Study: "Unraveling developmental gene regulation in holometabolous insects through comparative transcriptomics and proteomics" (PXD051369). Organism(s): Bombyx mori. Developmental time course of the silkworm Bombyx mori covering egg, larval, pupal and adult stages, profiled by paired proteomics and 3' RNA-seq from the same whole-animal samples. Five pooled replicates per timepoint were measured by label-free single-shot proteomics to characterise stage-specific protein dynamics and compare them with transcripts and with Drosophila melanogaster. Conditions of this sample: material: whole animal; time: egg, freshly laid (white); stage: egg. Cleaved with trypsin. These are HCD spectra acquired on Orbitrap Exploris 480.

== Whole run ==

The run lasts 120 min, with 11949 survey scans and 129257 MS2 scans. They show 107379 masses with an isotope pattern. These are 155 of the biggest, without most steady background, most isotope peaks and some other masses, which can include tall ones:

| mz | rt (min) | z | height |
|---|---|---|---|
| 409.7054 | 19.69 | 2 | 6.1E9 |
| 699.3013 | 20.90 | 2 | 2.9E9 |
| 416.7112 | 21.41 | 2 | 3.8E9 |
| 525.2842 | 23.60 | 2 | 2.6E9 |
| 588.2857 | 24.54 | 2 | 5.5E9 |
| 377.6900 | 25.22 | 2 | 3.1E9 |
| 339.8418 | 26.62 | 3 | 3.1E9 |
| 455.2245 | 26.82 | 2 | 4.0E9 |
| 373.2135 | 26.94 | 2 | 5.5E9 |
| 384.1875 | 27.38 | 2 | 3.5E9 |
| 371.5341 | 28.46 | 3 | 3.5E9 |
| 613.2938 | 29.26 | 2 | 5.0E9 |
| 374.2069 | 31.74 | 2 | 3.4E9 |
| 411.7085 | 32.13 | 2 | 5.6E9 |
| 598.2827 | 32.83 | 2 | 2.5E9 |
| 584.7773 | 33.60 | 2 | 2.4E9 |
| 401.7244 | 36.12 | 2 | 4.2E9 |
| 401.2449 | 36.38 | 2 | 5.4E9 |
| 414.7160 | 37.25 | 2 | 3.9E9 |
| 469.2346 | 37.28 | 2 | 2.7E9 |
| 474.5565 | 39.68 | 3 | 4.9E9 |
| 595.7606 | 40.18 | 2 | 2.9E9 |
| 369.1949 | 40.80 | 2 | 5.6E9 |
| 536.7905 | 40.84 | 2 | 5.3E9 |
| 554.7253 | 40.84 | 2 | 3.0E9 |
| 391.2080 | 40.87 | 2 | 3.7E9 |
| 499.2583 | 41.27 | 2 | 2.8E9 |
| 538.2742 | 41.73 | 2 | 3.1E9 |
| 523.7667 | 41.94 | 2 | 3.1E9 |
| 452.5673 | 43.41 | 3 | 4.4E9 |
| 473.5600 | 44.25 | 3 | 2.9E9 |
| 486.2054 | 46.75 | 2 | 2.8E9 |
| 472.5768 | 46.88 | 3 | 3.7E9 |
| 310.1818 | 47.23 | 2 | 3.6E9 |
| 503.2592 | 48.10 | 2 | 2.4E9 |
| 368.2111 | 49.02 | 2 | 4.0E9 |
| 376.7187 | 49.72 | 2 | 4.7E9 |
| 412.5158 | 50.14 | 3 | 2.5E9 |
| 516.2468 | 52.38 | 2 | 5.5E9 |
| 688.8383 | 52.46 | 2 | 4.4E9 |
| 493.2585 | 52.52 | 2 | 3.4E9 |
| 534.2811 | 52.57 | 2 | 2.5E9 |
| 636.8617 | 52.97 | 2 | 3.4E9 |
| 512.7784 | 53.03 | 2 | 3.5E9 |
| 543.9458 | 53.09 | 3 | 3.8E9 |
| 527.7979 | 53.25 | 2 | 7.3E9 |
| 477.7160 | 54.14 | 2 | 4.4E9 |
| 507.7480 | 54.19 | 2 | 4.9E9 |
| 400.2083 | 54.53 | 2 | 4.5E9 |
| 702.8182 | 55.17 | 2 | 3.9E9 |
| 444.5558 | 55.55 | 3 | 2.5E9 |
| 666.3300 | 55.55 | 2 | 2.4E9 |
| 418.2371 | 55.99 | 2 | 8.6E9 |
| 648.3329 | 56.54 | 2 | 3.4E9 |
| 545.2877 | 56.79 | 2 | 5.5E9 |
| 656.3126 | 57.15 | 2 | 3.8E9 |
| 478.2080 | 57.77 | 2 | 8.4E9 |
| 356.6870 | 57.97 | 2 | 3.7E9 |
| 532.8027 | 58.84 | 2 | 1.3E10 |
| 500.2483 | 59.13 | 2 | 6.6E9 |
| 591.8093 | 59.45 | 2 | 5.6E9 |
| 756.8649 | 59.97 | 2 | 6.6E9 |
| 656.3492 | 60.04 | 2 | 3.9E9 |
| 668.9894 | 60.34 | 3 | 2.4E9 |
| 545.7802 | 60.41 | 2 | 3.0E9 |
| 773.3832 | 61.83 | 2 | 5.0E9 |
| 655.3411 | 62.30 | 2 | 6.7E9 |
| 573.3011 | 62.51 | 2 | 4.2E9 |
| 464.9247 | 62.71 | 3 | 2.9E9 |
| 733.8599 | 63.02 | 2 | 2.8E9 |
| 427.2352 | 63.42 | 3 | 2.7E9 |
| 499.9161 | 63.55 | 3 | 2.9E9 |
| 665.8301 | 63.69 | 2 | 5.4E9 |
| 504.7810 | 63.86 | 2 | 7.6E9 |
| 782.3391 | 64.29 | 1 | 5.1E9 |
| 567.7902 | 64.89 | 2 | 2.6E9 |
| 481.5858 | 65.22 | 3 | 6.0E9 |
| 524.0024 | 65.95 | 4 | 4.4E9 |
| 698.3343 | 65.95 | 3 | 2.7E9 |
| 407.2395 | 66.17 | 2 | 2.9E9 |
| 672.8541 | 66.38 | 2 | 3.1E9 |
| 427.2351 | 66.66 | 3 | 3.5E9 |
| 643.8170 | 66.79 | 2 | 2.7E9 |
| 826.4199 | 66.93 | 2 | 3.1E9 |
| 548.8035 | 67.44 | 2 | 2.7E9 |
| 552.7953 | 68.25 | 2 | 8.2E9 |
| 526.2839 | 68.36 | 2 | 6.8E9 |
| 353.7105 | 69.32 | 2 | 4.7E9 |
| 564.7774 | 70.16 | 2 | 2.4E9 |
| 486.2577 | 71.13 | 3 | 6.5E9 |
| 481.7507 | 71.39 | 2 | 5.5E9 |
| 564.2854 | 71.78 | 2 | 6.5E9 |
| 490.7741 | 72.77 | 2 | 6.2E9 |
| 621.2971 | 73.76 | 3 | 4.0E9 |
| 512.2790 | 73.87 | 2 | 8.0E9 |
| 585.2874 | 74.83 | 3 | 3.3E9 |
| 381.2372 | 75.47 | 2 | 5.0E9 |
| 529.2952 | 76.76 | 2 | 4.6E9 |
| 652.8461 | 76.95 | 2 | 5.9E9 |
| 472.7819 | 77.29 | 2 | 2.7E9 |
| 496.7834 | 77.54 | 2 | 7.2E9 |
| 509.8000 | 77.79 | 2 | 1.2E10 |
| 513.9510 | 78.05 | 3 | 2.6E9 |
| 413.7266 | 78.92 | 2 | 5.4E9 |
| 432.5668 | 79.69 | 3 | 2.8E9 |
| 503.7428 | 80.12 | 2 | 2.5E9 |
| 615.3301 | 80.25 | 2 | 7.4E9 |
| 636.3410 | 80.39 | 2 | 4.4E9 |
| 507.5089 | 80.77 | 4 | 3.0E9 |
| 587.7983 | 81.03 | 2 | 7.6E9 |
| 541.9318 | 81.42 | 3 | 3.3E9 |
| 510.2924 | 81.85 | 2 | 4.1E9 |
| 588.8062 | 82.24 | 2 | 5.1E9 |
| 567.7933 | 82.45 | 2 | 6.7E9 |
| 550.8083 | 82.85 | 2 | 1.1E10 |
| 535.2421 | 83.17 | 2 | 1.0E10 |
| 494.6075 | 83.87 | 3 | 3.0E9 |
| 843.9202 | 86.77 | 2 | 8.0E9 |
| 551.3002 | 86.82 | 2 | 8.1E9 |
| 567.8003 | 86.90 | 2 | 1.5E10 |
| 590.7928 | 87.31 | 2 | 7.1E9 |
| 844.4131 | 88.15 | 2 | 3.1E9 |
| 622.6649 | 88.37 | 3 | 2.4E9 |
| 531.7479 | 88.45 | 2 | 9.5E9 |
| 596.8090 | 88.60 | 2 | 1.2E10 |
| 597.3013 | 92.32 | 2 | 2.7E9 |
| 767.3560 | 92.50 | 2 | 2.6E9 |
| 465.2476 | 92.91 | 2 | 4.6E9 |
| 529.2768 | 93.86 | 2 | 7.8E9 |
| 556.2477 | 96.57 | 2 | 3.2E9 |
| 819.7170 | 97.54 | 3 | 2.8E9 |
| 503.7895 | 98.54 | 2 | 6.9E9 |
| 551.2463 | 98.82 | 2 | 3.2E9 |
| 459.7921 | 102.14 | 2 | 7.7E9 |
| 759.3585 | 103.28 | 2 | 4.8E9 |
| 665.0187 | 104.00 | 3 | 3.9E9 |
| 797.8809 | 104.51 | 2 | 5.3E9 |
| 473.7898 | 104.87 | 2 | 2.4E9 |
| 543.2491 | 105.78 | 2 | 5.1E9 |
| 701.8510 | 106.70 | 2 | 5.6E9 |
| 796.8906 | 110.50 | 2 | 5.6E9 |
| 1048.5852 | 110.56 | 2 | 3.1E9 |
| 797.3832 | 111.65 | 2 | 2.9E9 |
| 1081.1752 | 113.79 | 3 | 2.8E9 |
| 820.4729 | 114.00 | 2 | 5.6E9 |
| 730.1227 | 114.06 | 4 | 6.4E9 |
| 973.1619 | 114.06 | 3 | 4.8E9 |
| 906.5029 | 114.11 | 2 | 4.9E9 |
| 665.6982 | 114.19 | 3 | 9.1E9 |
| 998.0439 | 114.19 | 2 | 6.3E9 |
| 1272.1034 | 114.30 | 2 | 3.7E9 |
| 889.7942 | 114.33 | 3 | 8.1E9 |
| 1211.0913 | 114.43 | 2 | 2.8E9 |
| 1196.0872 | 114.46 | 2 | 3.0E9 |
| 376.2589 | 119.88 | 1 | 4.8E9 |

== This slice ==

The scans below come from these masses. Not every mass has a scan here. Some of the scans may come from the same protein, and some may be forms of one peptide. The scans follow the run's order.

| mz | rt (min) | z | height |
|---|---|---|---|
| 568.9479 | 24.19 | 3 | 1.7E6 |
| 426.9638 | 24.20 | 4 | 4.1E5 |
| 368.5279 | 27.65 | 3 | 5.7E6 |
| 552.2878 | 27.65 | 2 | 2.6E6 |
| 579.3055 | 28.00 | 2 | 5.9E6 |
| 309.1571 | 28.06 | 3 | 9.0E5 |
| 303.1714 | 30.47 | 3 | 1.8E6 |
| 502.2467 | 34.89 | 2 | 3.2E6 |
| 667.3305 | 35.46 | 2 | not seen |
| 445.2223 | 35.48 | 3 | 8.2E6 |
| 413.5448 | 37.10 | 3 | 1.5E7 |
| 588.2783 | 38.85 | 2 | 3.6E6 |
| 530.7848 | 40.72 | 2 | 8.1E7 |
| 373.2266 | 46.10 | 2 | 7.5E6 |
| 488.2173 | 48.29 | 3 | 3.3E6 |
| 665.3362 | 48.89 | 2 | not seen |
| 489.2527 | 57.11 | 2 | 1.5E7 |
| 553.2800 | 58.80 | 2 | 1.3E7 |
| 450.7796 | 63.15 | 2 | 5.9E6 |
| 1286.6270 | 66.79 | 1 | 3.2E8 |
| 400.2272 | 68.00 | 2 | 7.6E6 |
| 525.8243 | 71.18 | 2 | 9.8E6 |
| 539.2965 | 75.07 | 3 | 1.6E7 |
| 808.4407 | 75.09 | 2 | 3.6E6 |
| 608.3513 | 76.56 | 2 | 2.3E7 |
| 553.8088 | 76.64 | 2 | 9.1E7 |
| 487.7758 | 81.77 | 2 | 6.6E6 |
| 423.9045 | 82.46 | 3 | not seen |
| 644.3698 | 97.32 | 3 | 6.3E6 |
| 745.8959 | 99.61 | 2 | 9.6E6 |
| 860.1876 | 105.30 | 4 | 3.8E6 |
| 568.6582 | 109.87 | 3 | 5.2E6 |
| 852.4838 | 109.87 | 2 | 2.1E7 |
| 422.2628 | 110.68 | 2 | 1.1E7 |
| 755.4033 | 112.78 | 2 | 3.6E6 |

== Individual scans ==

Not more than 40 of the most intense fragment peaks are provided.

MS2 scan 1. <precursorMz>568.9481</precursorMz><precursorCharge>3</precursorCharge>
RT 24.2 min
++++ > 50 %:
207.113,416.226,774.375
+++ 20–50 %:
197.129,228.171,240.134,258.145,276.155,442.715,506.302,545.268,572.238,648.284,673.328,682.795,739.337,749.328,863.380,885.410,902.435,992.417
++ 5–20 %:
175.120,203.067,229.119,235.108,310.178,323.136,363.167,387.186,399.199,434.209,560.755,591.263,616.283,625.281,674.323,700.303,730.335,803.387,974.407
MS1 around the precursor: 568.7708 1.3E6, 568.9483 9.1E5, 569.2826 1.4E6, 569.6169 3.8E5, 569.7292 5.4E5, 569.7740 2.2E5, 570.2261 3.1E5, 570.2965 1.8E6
Proposed sequence: VKLDEKENTGGEEEK
Confidence in the match: very high
From: Density-regulated protein (101745156, A0A8R1WLG0)
Ions assigned: 276.155: y2, 591.263: y5, 648.284: y6, 749.328: y7, 863.380: y8, 992.417: y9, 560.755: y10++, 625.281: y11++, 682.795: y12++, 739.337: y13++, 803.387: y14++, 228.171: b2, 258.145: y2-H2O, 387.186: y3-H2O, 974.407: y9-H2O, 616.283: y11-H2O++, 730.335: y13-H2O++
Looks chimeric with: AYQTQEPGSR/2 at m/z 568.77, with 175.120: y1, 235.108: b2, 363.167: b3, 416.226: y4, 545.268: y5, 673.328: y6, 774.375: y7, 902.435: y8

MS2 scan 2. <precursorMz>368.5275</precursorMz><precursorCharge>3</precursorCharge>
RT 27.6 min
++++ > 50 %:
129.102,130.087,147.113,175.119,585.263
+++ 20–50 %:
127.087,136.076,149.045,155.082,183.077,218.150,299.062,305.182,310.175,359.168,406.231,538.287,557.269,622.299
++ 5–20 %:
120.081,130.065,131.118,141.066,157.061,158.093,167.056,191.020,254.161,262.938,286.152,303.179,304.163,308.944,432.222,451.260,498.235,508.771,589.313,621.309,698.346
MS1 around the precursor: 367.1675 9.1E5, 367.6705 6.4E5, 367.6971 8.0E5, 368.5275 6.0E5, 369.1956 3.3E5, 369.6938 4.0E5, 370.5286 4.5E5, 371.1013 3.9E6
Proposed sequence: SDRPELTSAK
Confidence in the match: very high
From: Electron transfer flavoprotein subunit alpha (A0A8R2LUX5)
Ions assigned: 147.113: y1, 218.150: y2, 305.182: y3, 406.231: y4, 451.260: y8++, 508.771: y9++, 359.168: b3, 585.263: b5, 698.346: b6, 129.102: y1-H2O, 130.087: y1-NH3, 557.269: a5

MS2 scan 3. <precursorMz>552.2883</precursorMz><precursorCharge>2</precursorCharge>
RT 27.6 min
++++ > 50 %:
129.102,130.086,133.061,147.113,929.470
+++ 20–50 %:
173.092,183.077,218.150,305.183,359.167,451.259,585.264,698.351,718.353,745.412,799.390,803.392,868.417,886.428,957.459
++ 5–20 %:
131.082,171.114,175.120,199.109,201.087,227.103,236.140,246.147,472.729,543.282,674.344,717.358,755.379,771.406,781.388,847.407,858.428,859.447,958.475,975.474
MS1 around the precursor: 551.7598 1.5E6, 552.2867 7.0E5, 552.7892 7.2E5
The same neutral mass as scan 2, at another charge and at about the same time. The peaks in common include that scan's b3, b5, b6, y1, y2, y3 and y8++.
Proposed sequence: SDRPELTSAK
Confidence in the match: very high
From: Electron transfer flavoprotein subunit alpha (A0A8R2LUX5)
Ions assigned: 147.113: y1, 218.150: y2, 305.183: y3, 745.412: y7, 451.259: y8++, 359.167: b3, 585.264: b5, 698.351: b6, 799.390: b7, 886.428: b8, 957.459: b9, 129.102: y1-H2O, 130.086: y1-NH3, 781.388: b7-H2O, 868.417: b8-H2O, 771.406: a7, 858.428: a8, 929.470: a9, 543.282: prec-H2O++, 199.109: int(PE-CO), 227.103: int(PE)

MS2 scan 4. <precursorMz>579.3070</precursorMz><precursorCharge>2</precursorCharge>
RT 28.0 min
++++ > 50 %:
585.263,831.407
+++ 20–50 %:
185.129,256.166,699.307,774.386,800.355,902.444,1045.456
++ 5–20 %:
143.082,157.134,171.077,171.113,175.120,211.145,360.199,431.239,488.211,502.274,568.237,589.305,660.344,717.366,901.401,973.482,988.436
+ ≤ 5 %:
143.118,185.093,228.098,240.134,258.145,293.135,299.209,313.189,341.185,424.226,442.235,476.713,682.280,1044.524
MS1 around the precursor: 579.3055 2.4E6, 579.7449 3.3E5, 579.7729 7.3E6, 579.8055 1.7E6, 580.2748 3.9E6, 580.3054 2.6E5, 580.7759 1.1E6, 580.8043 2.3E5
Proposed sequence: LAAAGGGASAAGGAR
Confidence in the match: very high
From: DZF domain-containing protein (A0A8R2HN63)
Ions assigned: 175.120: y1, 360.199: y4, 431.239: y5, 502.274: y6, 589.305: y7, 660.344: y8, 717.366: y9, 774.386: y10, 831.407: y11, 902.444: y12, 973.482: y13, 1044.524: y14, 185.129: b2, 256.166: b3, 157.134: a2, 143.082: int(AA)

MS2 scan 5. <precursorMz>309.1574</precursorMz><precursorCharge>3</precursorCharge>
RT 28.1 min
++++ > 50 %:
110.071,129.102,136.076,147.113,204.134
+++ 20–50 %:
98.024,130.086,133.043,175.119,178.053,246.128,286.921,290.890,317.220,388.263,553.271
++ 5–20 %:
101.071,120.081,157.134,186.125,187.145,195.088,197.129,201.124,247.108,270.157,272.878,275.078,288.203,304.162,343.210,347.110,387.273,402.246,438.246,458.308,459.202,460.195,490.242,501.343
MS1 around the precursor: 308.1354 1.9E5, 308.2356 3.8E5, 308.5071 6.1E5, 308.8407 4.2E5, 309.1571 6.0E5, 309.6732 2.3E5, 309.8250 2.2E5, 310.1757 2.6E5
Proposed sequence: no confident match

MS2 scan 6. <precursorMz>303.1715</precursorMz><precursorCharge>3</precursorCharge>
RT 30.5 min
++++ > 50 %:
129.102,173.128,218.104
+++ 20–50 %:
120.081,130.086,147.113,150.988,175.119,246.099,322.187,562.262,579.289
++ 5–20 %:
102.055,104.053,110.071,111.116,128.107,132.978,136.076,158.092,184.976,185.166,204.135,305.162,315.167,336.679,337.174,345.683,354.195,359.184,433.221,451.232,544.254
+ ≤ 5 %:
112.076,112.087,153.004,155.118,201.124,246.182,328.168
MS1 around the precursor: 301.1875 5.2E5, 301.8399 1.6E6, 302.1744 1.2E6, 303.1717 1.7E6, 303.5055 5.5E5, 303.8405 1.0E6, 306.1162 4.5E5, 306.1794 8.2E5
Proposed sequence: SLKQEFR
Confidence in the match: very high
From: Protein stunted-like (A0A8R2R742)
Ions assigned: 175.119: y1, 322.187: y2, 451.232: y3, 579.289: y4, 354.195: y5++, 201.124: b2, 158.092: y1-NH3, 305.162: y2-NH3, 433.221: y3-H2O, 562.262: y4-NH3, 345.683: y5-NH3++, 173.128: a2, 102.055: E immonium, 112.087: R-NH3 immonium, 120.081: F immonium

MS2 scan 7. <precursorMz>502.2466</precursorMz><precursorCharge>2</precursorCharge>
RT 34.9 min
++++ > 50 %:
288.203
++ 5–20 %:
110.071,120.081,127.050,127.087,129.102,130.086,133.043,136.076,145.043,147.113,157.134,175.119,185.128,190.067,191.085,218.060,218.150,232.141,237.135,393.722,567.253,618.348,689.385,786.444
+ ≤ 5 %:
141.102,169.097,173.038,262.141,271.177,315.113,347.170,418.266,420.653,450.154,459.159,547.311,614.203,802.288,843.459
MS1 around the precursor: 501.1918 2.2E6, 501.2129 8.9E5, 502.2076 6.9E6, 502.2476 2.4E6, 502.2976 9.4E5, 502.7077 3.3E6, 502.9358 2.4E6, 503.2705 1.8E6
Proposed sequence: C(cam)GPAAESIAK
Confidence in the match: very high
From: Electron transfer flavoprotein subunit alpha (A0A8R2LUX5)
Ions assigned: 147.113: y1, 218.150: y2, 418.266: y4, 547.311: y5, 618.348: y6, 689.385: y7, 786.444: y8, 393.722: y8++, 843.459: y9, 218.060: b2, 315.113: b3, 129.102: y1-H2O, 130.086: y1-NH3, 133.043: a1, 190.067: a2

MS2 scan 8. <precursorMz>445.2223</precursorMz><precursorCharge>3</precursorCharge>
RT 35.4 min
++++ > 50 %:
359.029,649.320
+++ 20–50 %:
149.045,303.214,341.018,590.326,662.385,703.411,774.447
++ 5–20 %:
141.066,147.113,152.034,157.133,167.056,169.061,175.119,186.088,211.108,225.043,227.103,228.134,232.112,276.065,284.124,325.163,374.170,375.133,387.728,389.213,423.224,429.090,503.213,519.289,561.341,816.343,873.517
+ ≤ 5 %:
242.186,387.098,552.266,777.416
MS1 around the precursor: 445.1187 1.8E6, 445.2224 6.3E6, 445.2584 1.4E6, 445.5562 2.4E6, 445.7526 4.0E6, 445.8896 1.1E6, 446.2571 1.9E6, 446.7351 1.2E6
Proposed sequence: GQDC(cam)VAIATDKR
Confidence in the match: very high
From: Proteasome subunit beta (732999, Q1HPR0)
Ions assigned: 175.119: y1, 303.214: y2, 519.289: y4, 590.326: y5, 703.411: y6, 774.447: y7, 387.728: y7++, 873.517: y8, 186.088: b2, 169.061: b2-NH3, 375.133: int(DC(cam)V)

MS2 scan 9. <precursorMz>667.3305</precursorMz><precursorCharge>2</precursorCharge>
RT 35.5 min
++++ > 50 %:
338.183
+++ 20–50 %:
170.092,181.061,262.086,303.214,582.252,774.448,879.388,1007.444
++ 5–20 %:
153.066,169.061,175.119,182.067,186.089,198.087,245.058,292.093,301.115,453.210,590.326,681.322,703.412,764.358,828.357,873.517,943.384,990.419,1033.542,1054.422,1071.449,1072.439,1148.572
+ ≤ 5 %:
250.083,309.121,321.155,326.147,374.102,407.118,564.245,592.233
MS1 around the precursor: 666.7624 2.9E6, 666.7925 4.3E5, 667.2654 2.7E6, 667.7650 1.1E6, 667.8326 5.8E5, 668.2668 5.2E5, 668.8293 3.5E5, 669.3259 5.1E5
Same neutral mass as scan 8, in a different charge state and at about the same time. Recurring here: scan 8's b2, y1, y2, y5, y6, y7 and y8.
Proposed sequence: GQDC(cam)VAIATDKR
Confidence in the match: very high
From: Proteasome subunit beta (732999, Q1HPR0)
Ions assigned: 175.119: y1, 303.214: y2, 590.326: y5, 703.412: y6, 774.448: y7, 873.517: y8, 1033.542: y9, 1148.572: y10, 186.089: b2, 301.115: b3, 169.061: b2-NH3
Looks chimeric with: NM(ox)QDM(ox)VEDYR/2 at m/z 666.76, with 262.086: b2, 338.183: y2, 453.210: y3, 582.252: y4, 681.322: y5, 828.357: y6, 943.384: y7, 1071.449: y8

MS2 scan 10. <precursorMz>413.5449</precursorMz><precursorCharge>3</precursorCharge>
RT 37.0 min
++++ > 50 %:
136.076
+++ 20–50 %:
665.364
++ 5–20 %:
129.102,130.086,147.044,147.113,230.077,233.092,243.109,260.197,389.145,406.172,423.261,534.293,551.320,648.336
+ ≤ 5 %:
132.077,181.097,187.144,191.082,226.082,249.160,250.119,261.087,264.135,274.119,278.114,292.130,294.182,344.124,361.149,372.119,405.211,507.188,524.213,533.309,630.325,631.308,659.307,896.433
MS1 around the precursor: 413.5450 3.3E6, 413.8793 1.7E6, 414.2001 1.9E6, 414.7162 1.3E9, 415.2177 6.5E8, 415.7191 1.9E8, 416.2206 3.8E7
Proposed sequence: none found

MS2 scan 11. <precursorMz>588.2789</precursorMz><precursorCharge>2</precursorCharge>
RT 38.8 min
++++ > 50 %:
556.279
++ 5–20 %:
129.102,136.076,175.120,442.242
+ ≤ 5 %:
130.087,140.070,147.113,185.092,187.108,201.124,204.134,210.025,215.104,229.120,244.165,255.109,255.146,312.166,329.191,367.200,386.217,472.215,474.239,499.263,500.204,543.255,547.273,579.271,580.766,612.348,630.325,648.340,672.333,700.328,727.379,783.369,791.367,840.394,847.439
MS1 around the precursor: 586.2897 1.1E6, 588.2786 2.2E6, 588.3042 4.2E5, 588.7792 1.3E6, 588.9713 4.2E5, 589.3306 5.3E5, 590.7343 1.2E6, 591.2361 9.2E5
Proposed sequence: (ac)-ADRDLSM(ox)GPR
Confidence in the match: high
From: Density-regulated protein (101745156, A0A8R1WLG0)
Ions assigned: 175.120: y1, 329.191: y3, 791.367: y7, 474.239: y8++, 500.204: b4, 700.328: b6, 255.146: y2-NH3, 312.166: y3-NH3, 499.263: y5-CH4SO, 612.348: y6-CH4SO, 442.242: y8-CH4SO++, 472.215: a4, 672.333: a6, 556.279: prec-CH4SO++, 579.271: prec-H2O++

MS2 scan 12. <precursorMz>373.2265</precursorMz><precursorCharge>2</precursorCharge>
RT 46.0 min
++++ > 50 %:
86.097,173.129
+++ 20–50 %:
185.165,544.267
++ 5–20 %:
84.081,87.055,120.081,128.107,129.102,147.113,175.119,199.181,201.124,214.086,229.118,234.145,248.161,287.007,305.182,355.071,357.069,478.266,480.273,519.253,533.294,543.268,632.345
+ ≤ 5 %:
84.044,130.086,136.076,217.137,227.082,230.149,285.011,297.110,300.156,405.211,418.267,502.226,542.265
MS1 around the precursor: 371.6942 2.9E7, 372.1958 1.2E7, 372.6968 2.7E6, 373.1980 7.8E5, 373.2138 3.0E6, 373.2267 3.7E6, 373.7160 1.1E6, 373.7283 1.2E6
Proposed sequence: unassigned

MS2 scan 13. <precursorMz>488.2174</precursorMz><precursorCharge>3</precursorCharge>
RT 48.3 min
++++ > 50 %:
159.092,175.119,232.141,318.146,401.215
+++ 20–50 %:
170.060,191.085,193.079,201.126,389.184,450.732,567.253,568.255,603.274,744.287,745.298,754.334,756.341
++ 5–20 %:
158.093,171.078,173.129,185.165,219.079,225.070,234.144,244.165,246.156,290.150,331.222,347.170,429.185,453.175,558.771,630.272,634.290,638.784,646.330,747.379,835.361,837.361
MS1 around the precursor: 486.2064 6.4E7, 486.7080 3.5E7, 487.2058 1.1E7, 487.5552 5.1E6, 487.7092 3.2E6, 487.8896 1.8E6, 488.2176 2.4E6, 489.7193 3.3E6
Proposed sequence: WC(cam)SEPELDDRR
Confidence in the match: very high
From: Cytochrome c1, heme protein, mitochondrial (Q1HQ62)
Ions assigned: 175.119: y1, 331.222: y2, 450.732: y7++, 558.771: y9++, 638.784: y10++, 158.093: y1-NH3, 630.272: y10-NH3++, 159.092: W immonium

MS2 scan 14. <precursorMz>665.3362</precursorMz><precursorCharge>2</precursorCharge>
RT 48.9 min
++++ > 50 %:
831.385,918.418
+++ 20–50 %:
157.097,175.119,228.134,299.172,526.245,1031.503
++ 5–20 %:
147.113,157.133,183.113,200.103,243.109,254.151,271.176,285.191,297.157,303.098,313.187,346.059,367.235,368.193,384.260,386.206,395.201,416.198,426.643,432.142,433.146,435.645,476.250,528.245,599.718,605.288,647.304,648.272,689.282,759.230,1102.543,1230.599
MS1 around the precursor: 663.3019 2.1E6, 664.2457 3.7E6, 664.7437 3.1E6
Proposed sequence: VGAALSPEEEATR
Confidence in the match: very high
From: Nucleoporin Nup54 (A0A8R2DN48)
Ions assigned: 175.119: y1, 476.250: y4, 605.288: y5, 831.385: y7, 416.198: y7++, 918.418: y8, 1031.503: y9, 1102.543: y10, 1230.599: y12, 157.097: b2, 228.134: b3, 299.172: b4, 271.176: a4, 200.103: int(GAA), 313.187: int(GAAL)

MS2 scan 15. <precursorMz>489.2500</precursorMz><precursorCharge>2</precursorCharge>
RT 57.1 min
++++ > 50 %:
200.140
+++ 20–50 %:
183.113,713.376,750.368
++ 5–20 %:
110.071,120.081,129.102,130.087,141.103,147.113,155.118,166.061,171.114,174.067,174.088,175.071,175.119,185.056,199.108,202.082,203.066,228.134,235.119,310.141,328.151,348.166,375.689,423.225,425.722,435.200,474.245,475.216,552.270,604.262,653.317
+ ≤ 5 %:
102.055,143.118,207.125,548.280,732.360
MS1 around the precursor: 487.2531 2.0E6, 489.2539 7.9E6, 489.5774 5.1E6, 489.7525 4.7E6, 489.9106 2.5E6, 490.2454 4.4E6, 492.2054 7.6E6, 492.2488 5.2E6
Proposed sequence: NLPTEFEK
Confidence in the match: very high
From: Density-regulated protein (101745156, A0A8R1WLG0)
Ions assigned: 147.113: y1, 423.225: y3, 552.270: y4, 653.317: y5, 750.368: y6, 375.689: y6++, 228.134: b2, 129.102: y1-H2O, 130.087: y1-NH3, 732.360: y6-H2O, 200.140: a2, 171.114: int(PT-CO), 199.108: int(PT), 310.141: int(PTE-H2O), 328.151: int(PTE), 475.216: int(PTEF), 604.262: int(PTEFE), 102.055: E immonium, 120.081: F immonium

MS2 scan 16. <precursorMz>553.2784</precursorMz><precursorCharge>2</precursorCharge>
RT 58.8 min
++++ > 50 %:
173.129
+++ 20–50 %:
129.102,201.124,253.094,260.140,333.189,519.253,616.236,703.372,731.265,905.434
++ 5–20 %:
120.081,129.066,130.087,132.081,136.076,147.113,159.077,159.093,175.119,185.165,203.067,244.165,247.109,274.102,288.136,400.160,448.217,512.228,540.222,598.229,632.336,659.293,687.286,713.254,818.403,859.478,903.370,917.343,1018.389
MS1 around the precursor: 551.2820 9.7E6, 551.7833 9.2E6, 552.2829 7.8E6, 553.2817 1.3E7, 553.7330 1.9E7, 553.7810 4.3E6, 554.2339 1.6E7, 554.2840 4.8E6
Proposed sequence: SLSDALADSAR
Confidence in the match: very high
From: DZF domain-containing protein (A0A8R2HN63)
Ions assigned: 175.119: y1, 333.189: y3, 448.217: y4, 519.253: y5, 632.336: y6, 703.372: y7, 818.403: y8, 905.434: y9, 201.124: b2, 173.129: a2, 159.077: int(SA), 203.067: int(SD), 274.102: int(SDA)

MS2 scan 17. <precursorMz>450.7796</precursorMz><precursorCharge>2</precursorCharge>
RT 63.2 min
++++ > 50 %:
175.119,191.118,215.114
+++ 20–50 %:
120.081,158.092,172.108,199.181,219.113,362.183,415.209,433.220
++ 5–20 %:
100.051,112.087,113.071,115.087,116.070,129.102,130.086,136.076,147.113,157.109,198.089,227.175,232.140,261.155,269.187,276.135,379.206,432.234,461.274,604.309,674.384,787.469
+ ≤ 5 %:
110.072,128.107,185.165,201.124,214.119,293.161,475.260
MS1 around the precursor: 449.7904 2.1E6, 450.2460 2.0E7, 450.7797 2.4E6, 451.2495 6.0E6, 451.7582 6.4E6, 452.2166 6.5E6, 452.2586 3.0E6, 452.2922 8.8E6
Proposed sequence: ILNVSLNK
Confidence in the match: high
From: Disease resistance R13L4/SHOC-2-like LRR domain-containing protein (A0A8R2QUX4)
Ions assigned: 147.113: y1, 261.155: y2, 461.274: y4, 674.384: y6, 787.469: y7, 227.175: b2, 129.102: y1-H2O, 130.086: y1-NH3, 199.181: a2

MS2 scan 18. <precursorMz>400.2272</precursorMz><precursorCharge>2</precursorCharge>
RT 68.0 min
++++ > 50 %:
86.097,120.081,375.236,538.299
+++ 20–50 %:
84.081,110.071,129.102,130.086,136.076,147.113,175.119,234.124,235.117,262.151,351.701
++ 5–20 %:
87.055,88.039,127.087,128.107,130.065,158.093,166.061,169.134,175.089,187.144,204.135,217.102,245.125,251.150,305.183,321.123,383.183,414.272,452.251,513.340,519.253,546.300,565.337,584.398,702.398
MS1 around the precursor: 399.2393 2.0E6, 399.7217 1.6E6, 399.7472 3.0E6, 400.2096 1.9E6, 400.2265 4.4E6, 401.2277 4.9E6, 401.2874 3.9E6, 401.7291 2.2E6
Proposed sequence: PRNVEGK
Confidence in the match: very low
Next best: LSLSHNK isolated at M+1 - very low
The fragments do not clearly separate these candidates.
Ions assigned (first sequence): 147.113: y1, 204.135: y2, 702.398: y6, 351.701: y6++, 129.102: y1-H2O, 130.086: y1-NH3, 84.081: K-NH3 immonium, 87.055: N immonium

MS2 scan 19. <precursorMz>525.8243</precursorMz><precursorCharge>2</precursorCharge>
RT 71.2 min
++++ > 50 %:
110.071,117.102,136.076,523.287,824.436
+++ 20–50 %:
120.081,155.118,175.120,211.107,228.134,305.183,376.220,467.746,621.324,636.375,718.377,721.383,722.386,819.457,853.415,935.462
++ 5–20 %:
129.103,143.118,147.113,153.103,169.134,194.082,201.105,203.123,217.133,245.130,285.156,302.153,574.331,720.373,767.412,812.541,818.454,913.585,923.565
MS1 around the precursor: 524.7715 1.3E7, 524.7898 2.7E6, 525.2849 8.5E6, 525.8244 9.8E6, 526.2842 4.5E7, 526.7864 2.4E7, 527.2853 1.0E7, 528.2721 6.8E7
Proposed sequence: HTLLQIVAR
Confidence in the match: low
From: Nucleoporin Nup54 (A0A8R2DN48), if the peptide is right
Ions assigned: 175.120: y1, 812.541: y7, 913.585: y8, 110.071: H immonium
Looks chimeric with: VQGMLFAGTK/2 at m/z 526.28, with 147.113: y1, 228.134: b2, 285.156: b3, 305.183: y3, 376.220: y4, 523.287: y5, 636.375: y6, 767.412: y7, 824.436: y8

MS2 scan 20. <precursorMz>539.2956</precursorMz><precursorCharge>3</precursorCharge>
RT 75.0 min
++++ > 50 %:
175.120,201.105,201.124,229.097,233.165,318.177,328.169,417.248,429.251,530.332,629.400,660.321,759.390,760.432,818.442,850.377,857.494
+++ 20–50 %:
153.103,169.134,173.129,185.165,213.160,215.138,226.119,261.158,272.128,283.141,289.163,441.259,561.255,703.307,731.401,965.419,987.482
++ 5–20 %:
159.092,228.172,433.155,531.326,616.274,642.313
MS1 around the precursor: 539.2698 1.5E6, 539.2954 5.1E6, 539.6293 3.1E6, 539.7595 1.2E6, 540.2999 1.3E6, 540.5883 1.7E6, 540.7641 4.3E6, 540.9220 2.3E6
Proposed sequence: VKDTTDVPMVLVGNK
Confidence in the match: very high
From: small monomeric GTPase (ras3, Q5KT57)
Ions assigned: 261.158: y2, 318.177: y3, 417.248: y4, 530.332: y5, 629.400: y6, 857.494: y8, 429.251: y8++, 228.172: b2, 660.321: b6, 759.390: b7, 987.482: b9, 642.313: b6-H2O, 185.165: int(VL-CO), 213.160: int(VL), 328.169: int(VPM), 433.155: int(DTTD)

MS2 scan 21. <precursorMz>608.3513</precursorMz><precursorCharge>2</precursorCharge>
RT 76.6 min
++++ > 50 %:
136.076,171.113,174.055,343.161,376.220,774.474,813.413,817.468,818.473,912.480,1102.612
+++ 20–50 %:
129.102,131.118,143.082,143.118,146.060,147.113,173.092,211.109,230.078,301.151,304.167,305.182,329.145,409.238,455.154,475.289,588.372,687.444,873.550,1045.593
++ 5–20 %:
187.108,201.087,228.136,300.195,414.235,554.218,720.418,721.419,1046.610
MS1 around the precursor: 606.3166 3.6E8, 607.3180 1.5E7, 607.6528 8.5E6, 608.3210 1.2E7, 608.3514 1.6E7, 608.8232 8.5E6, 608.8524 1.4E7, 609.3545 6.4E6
Proposed sequence: IGGDVSVLVAGTK
Confidence in the match: very high
From: Electron transfer flavoprotein subunit alpha (A0A8R2LUX5)
Ions assigned: 147.113: y1, 305.182: y3, 376.220: y4, 475.289: y5, 588.372: y6, 687.444: y7, 774.474: y8, 873.550: y9, 1045.593: y11, 1102.612: y12, 171.113: b2, 228.136: b3, 343.161: b4, 129.102: y1-H2O, 143.118: a2, 187.108: int(VS), 230.078: int(GGD), 329.145: int(GGDV)

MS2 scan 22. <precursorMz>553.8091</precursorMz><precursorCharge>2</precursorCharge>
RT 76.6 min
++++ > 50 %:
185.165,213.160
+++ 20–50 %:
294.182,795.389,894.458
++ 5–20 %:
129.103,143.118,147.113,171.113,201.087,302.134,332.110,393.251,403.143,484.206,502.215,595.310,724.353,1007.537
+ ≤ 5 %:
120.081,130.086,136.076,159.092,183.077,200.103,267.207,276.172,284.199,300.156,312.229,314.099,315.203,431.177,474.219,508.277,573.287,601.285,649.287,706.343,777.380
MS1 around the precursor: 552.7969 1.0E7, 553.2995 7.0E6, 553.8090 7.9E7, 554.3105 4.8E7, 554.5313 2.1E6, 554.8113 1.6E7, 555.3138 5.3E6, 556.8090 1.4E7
Proposed sequence: VLVAESDVFK
Confidence in the match: very high
From: Electron transfer flavoprotein subunit alpha (A0A8R2LUX5)
Ions assigned: 147.113: y1, 294.182: y2, 393.251: y3, 508.277: y4, 595.310: y5, 724.353: y6, 795.389: y7, 894.458: y8, 1007.537: y9, 213.160: b2, 312.229: b3, 129.103: y1-H2O, 130.086: y1-NH3, 276.172: y2-H2O, 706.343: y6-H2O, 777.380: y7-H2O, 185.165: a2, 143.118: int(VA-CO), 171.113: int(VA), 183.077: int(AE-H2O), 201.087: int(AE), 284.199: int(LVA), 300.156: int(VAE), 302.134: int(SDV), 314.099: int(ESD-H2O), 332.110: int(ESD), 431.177: int(ESDV), 120.081: F immonium

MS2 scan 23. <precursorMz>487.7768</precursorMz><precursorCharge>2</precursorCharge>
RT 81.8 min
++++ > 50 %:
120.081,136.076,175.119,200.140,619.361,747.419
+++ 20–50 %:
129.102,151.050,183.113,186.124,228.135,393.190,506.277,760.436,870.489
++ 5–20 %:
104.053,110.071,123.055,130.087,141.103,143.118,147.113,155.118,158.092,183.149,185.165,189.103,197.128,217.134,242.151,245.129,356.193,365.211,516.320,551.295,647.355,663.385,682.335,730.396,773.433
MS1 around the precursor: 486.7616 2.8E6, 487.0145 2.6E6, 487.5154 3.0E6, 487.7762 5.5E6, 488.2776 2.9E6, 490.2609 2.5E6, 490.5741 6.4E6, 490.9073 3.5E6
Proposed sequence: NLQILSMR
Confidence in the match: very high
From: Disease resistance R13L4/SHOC-2-like LRR domain-containing protein (A0A8R2QUX4)
Ions assigned: 175.119: y1, 393.190: y3, 506.277: y4, 619.361: y5, 747.419: y6, 228.135: b2, 356.193: b3, 158.092: y1-NH3, 245.129: y4-NH3++, 730.396: y6-NH3, 365.211: y6-H2O++, 200.140: a2, 242.151: int(LQ), 104.053: M immonium

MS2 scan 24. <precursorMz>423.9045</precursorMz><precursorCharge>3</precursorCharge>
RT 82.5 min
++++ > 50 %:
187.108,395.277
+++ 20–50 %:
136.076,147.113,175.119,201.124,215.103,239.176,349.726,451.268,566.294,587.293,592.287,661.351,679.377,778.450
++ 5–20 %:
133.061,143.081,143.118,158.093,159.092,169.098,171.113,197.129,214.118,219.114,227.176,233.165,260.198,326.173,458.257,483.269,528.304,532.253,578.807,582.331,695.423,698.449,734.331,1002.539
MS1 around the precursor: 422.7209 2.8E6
Proposed sequence: LGPSHVLDYLR
Confidence in the match: very high
From: Disease resistance R13L4/SHOC-2-like LRR domain-containing protein (A0A8R2QUX4)
Ions assigned: 175.119: y1, 451.268: y3, 566.294: y4, 679.377: y5, 778.450: y6, 458.257: y7++, 1002.539: y8, 578.807: y10++, 171.113: b2, 158.093: y1-NH3, 143.118: a2, 136.076: Y immonium

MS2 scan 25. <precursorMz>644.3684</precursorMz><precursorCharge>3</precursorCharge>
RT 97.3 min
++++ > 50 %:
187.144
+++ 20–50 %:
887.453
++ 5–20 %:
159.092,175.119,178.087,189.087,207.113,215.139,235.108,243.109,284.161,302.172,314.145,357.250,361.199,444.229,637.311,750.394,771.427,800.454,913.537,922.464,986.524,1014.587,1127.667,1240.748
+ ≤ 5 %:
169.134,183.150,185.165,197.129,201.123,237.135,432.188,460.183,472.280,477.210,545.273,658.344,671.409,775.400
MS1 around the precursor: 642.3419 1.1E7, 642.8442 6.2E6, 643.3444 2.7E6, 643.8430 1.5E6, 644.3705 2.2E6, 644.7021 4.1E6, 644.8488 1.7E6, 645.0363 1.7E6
Proposed sequence: TIYAGNAILTLEAKDPIK
Confidence in the match: very high
From: Electron transfer flavoprotein subunit alpha (A0A8R2LUX5)
Ions assigned: 357.250: y3, 472.280: y4, 671.409: y6, 800.454: y7, 913.537: y8, 1014.587: y9, 1127.667: y10, 1240.748: y11, 215.139: b2, 197.129: b2-H2O, 187.144: a2, 207.113: int(YA-CO), 235.108: int(YA), 243.109: int(AGN), 314.145: int(AGNA)

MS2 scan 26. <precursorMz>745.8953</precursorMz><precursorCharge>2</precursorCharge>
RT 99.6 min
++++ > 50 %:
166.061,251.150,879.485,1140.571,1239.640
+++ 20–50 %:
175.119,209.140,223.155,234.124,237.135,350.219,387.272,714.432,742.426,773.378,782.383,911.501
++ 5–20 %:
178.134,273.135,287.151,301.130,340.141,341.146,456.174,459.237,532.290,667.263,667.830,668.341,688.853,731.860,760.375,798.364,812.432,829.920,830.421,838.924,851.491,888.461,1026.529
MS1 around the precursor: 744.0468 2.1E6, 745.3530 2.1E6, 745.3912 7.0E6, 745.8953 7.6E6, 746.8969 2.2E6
Proposed sequence: IHVNDVFYDLVR isolated at M+1
Confidence in the match: very high
From: small monomeric GTPase (ras3, Q5KT57)
Ions assigned: 175.119: y1, 387.272: y3, 812.432: y6, 911.501: y7, 1026.529: y8, 1140.571: y9, 1239.640: y10, 688.853: y11++, 251.150: b2, 350.219: b3, 223.155: a2, 209.140: int(HV-CO), 237.135: int(HV)

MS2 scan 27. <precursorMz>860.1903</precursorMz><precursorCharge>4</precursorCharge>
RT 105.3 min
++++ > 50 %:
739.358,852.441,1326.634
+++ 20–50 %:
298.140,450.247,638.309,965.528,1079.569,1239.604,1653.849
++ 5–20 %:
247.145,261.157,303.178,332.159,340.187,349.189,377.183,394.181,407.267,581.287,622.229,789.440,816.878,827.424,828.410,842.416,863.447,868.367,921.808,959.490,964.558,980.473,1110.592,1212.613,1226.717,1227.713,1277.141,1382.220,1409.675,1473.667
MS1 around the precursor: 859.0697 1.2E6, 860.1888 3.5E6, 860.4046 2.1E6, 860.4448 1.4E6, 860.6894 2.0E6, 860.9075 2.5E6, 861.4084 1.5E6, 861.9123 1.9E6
Proposed sequence: GTAFPAEPLEGGSAAIDKAPEGDYKTDLVEFLK isolated at M+1
Confidence in the match: low
From: Electron transfer flavoprotein subunit alpha (A0A8R2LUX5), if the peptide is right
Ions assigned: 407.267: y3, 1653.849: y14, 827.424: y14++, 1212.613: y23++, 1277.141: y24++, 1382.220: y26++, 921.808: y26+++, 377.183: b4, 349.189: a4

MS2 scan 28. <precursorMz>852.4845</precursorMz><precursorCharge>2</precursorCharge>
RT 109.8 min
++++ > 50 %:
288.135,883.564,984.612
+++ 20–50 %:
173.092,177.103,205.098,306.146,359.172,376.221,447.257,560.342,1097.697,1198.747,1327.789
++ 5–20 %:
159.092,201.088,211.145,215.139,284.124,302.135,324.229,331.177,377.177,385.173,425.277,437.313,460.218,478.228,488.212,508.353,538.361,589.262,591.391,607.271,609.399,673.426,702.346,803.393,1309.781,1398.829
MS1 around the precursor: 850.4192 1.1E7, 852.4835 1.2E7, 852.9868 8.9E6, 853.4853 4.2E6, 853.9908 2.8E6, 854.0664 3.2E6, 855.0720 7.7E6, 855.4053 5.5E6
Proposed sequence: GFTAETLTPLILATQK
Confidence in the match: very high
From: Electron transfer flavoprotein subunit alpha (A0A8R2LUX5)
Ions assigned: 376.221: y3, 447.257: y4, 560.342: y5, 673.426: y6, 883.564: y8, 984.612: y9, 1097.697: y10, 1198.747: y11, 1327.789: y12, 1398.829: y13, 205.098: b2, 306.146: b3, 607.271: b6, 1309.781: y12-H2O, 288.135: b3-H2O, 359.172: b4-H2O, 488.212: b5-H2O, 589.262: b6-H2O, 702.346: b7-H2O, 803.393: b8-H2O, 177.103: a2, 173.092: int(TA), 201.088: int(AE), 211.145: int(PL), 215.139: int(TL), 284.124: int(TAE-H2O), 302.135: int(TAE), 324.229: int(PLI), 425.277: int(LTPL), 437.313: int(PLIL), 508.353: int(PLILA), 609.399: int(PLILAT)

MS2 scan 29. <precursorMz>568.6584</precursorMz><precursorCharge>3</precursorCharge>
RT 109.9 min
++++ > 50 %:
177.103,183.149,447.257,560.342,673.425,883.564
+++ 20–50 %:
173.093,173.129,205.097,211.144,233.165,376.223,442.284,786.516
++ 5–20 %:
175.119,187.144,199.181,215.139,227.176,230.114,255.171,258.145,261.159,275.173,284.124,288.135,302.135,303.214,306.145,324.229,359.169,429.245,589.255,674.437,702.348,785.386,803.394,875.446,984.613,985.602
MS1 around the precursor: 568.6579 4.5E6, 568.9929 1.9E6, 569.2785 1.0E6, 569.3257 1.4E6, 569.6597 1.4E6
The same neutral mass as scan 28, at another charge and at about the same time. Shared peaks include scan 28's b2, b3, y3, y4, y5, y6, y8 and y9.
Proposed sequence: GFTAETLTPLILATQK
Confidence in the match: very high
From: Electron transfer flavoprotein subunit alpha (A0A8R2LUX5)
Ions assigned: 275.173: y2, 376.223: y3, 447.257: y4, 560.342: y5, 673.425: y6, 786.516: y7, 883.564: y8, 442.284: y8++, 984.613: y9, 205.097: b2, 306.145: b3, 258.145: y2-NH3, 429.245: y4-H2O, 288.135: b3-H2O, 359.169: b4-H2O, 589.255: b6-H2O, 702.348: b7-H2O, 803.394: b8-H2O, 177.103: a2, 173.093: int(TA), 183.149: int(PL-CO), 187.144: int(TL-CO), 199.181: int(LI-CO), 211.144: int(PL), 215.139: int(TL), 227.176: int(LI), 230.114: int(TQ), 284.124: int(TAE-H2O), 302.135: int(TAE), 324.229: int(PLI)

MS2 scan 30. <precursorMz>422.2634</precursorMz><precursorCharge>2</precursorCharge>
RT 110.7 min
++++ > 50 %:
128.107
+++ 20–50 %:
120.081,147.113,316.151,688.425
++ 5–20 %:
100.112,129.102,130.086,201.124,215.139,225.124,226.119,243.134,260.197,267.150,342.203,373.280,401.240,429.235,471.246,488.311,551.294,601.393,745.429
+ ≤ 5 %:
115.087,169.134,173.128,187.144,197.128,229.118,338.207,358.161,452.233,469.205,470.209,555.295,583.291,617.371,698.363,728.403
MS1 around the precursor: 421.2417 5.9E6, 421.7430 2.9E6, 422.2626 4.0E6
Proposed sequence: ELIDLIK
Confidence in the match: low
Next best: IELDILK - very low
The fragments do not clearly separate these candidates.
Ions assigned (first sequence): 147.113: y1, 260.197: y2, 373.280: y3, 488.311: y4, 601.393: y5, 243.134: b2, 471.246: b4, 129.102: y1-H2O, 130.086: y1-NH3, 225.124: b2-H2O, 338.207: b3-H2O, 215.139: a2, 342.203: int(LID)

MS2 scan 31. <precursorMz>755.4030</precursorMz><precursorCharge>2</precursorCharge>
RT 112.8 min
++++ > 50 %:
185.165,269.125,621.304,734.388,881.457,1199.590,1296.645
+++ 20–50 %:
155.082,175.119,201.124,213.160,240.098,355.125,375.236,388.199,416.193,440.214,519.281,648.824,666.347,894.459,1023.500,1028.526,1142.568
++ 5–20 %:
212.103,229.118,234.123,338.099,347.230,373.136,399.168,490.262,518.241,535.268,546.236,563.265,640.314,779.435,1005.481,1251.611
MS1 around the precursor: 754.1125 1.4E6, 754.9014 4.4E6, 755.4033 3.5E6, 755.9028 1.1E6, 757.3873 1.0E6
Proposed sequence: VLPGNFFIMDSLR isolated at M+1
Confidence in the match: very high
From: Disease resistance R13L4/SHOC-2-like LRR domain-containing protein (A0A8R2QUX4)
Ions assigned: 175.119: y1, 375.236: y3, 490.262: y4, 621.304: y5, 734.388: y6, 881.457: y7, 1028.526: y8, 1142.568: y9, 1199.590: y10, 1296.645: y11, 648.824: y11++, 213.160: b2, 640.314: y11-NH3++, 185.165: a2, 155.082: int(PG), 201.124: int(SL), 269.125: int(PGN), 416.193: int(PGNF), 563.265: int(PGNFF)

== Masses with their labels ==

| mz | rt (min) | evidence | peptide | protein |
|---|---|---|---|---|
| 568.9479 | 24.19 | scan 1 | VKLDEKENTGGEEEK | Density-regulated protein (A0A8R1WLG0) |
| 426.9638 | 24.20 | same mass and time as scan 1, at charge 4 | VKLDEKENTGGEEEK | Density-regulated protein (A0A8R1WLG0) |
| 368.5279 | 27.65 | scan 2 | SDRPELTSAK | Electron transfer flavoprotein subunit alpha (A0A8R2LUX5) |
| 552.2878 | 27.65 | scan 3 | SDRPELTSAK | Electron transfer flavoprotein subunit alpha (A0A8R2LUX5) |
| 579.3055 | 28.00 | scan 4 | LAAAGGGASAAGGAR | DZF domain-containing protein (A0A8R2HN63) |
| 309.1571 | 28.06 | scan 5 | unlabelled | - |
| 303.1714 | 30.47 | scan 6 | SLKQEFR | Protein stunted-like (A0A8R2R742) |
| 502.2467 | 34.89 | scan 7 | C(cam)GPAAESIAK | Electron transfer flavoprotein subunit alpha (A0A8R2LUX5) |
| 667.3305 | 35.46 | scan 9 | GQDC(cam)VAIATDKR | Proteasome subunit beta (Q1HPR0) |
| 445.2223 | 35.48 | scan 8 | GQDC(cam)VAIATDKR | Proteasome subunit beta (Q1HPR0) |
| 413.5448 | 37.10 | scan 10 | unlabelled | - |
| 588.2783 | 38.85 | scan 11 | (ac)-ADRDLSM(ox)GPR | Density-regulated protein (A0A8R1WLG0) |
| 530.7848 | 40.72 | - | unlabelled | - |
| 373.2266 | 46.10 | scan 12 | unlabelled | - |
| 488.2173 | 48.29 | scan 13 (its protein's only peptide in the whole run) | WC(cam)SEPELDDRR | Cytochrome c1, heme protein, mitochondrial (Q1HQ62) (rests on one peptide) |
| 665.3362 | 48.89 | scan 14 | VGAALSPEEEATR | Nucleoporin Nup54 (A0A8R2DN48) |
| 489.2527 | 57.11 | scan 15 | NLPTEFEK | Density-regulated protein (A0A8R1WLG0) |
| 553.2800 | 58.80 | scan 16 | SLSDALADSAR | DZF domain-containing protein (A0A8R2HN63) |
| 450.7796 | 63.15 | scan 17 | ILNVSLNK | Disease resistance R13L4/SHOC-2-like LRR domain-containing protein (A0A8R2QUX4) |
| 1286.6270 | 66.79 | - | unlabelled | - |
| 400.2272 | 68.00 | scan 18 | PRNVEGK (only a guess) | - |
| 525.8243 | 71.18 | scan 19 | HTLLQIVAR (uncertain) | Nucleoporin Nup54 (A0A8R2DN48), if the peptide is right |
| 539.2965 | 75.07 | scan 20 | VKDTTDVPMVLVGNK | ras3 |
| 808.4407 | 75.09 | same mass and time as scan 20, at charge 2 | VKDTTDVPMVLVGNK | ras3 |
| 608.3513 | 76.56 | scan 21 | IGGDVSVLVAGTK | Electron transfer flavoprotein subunit alpha (A0A8R2LUX5) |
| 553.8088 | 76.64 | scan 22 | VLVAESDVFK | Electron transfer flavoprotein subunit alpha (A0A8R2LUX5) |
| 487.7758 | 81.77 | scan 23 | NLQILSMR | Disease resistance R13L4/SHOC-2-like LRR domain-containing protein (A0A8R2QUX4) |
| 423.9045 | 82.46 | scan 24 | LGPSHVLDYLR | Disease resistance R13L4/SHOC-2-like LRR domain-containing protein (A0A8R2QUX4) |
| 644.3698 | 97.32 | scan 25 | TIYAGNAILTLEAKDPIK | Electron transfer flavoprotein subunit alpha (A0A8R2LUX5) |
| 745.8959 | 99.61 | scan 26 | IHVNDVFYDLVR isolated at M+1 | ras3 |
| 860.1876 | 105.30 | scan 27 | GTAFPAEPLEGGSAAIDKAPEGDYKTDLVEFLK isolated at M+1 (uncertain) | Electron transfer flavoprotein subunit alpha (A0A8R2LUX5), if the peptide is right |
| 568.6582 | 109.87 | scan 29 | GFTAETLTPLILATQK | Electron transfer flavoprotein subunit alpha (A0A8R2LUX5) |
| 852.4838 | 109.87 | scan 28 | GFTAETLTPLILATQK | Electron transfer flavoprotein subunit alpha (A0A8R2LUX5) |
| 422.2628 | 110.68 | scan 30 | ELIDLIK (uncertain) | - |
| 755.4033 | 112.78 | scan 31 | VLPGNFFIMDSLR isolated at M+1 | Disease resistance R13L4/SHOC-2-like LRR domain-containing protein (A0A8R2QUX4) |

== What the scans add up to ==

- Scans 1, 11 and 15: 3 peptides of Density-regulated protein (101745156, A0A8R1WLG0). These scans cover residues 2-11 and 49-71 of its 177 residues.
- Scans 2, 3, 7, 21, 22, 25, 28 and 29: 6 peptides of Electron transfer flavoprotein subunit alpha (A0A8R2LUX5). These scans cover residues 46-68, 75-100, 146-163 and 207-216 of its 330 residues. Scan 27 may belong here too.
- Scans 4 and 16: 2 peptides of DZF domain-containing protein (A0A8R2HN63). These scans cover residues 280-294 and 585-595 of its 942 residues.
- Scans 17, 23, 24 and 31: 4 peptides of Disease resistance R13L4/SHOC-2-like LRR domain-containing protein (A0A8R2QUX4). These scans cover residues 104-111, 139-151, 172-179 and 242-252 of its 285 residues.
- Scans 20 and 26: 2 peptides of small monomeric GTPase (ras3, Q5KT57). These scans cover residues 103-117 and 151-162 of its 184 residues.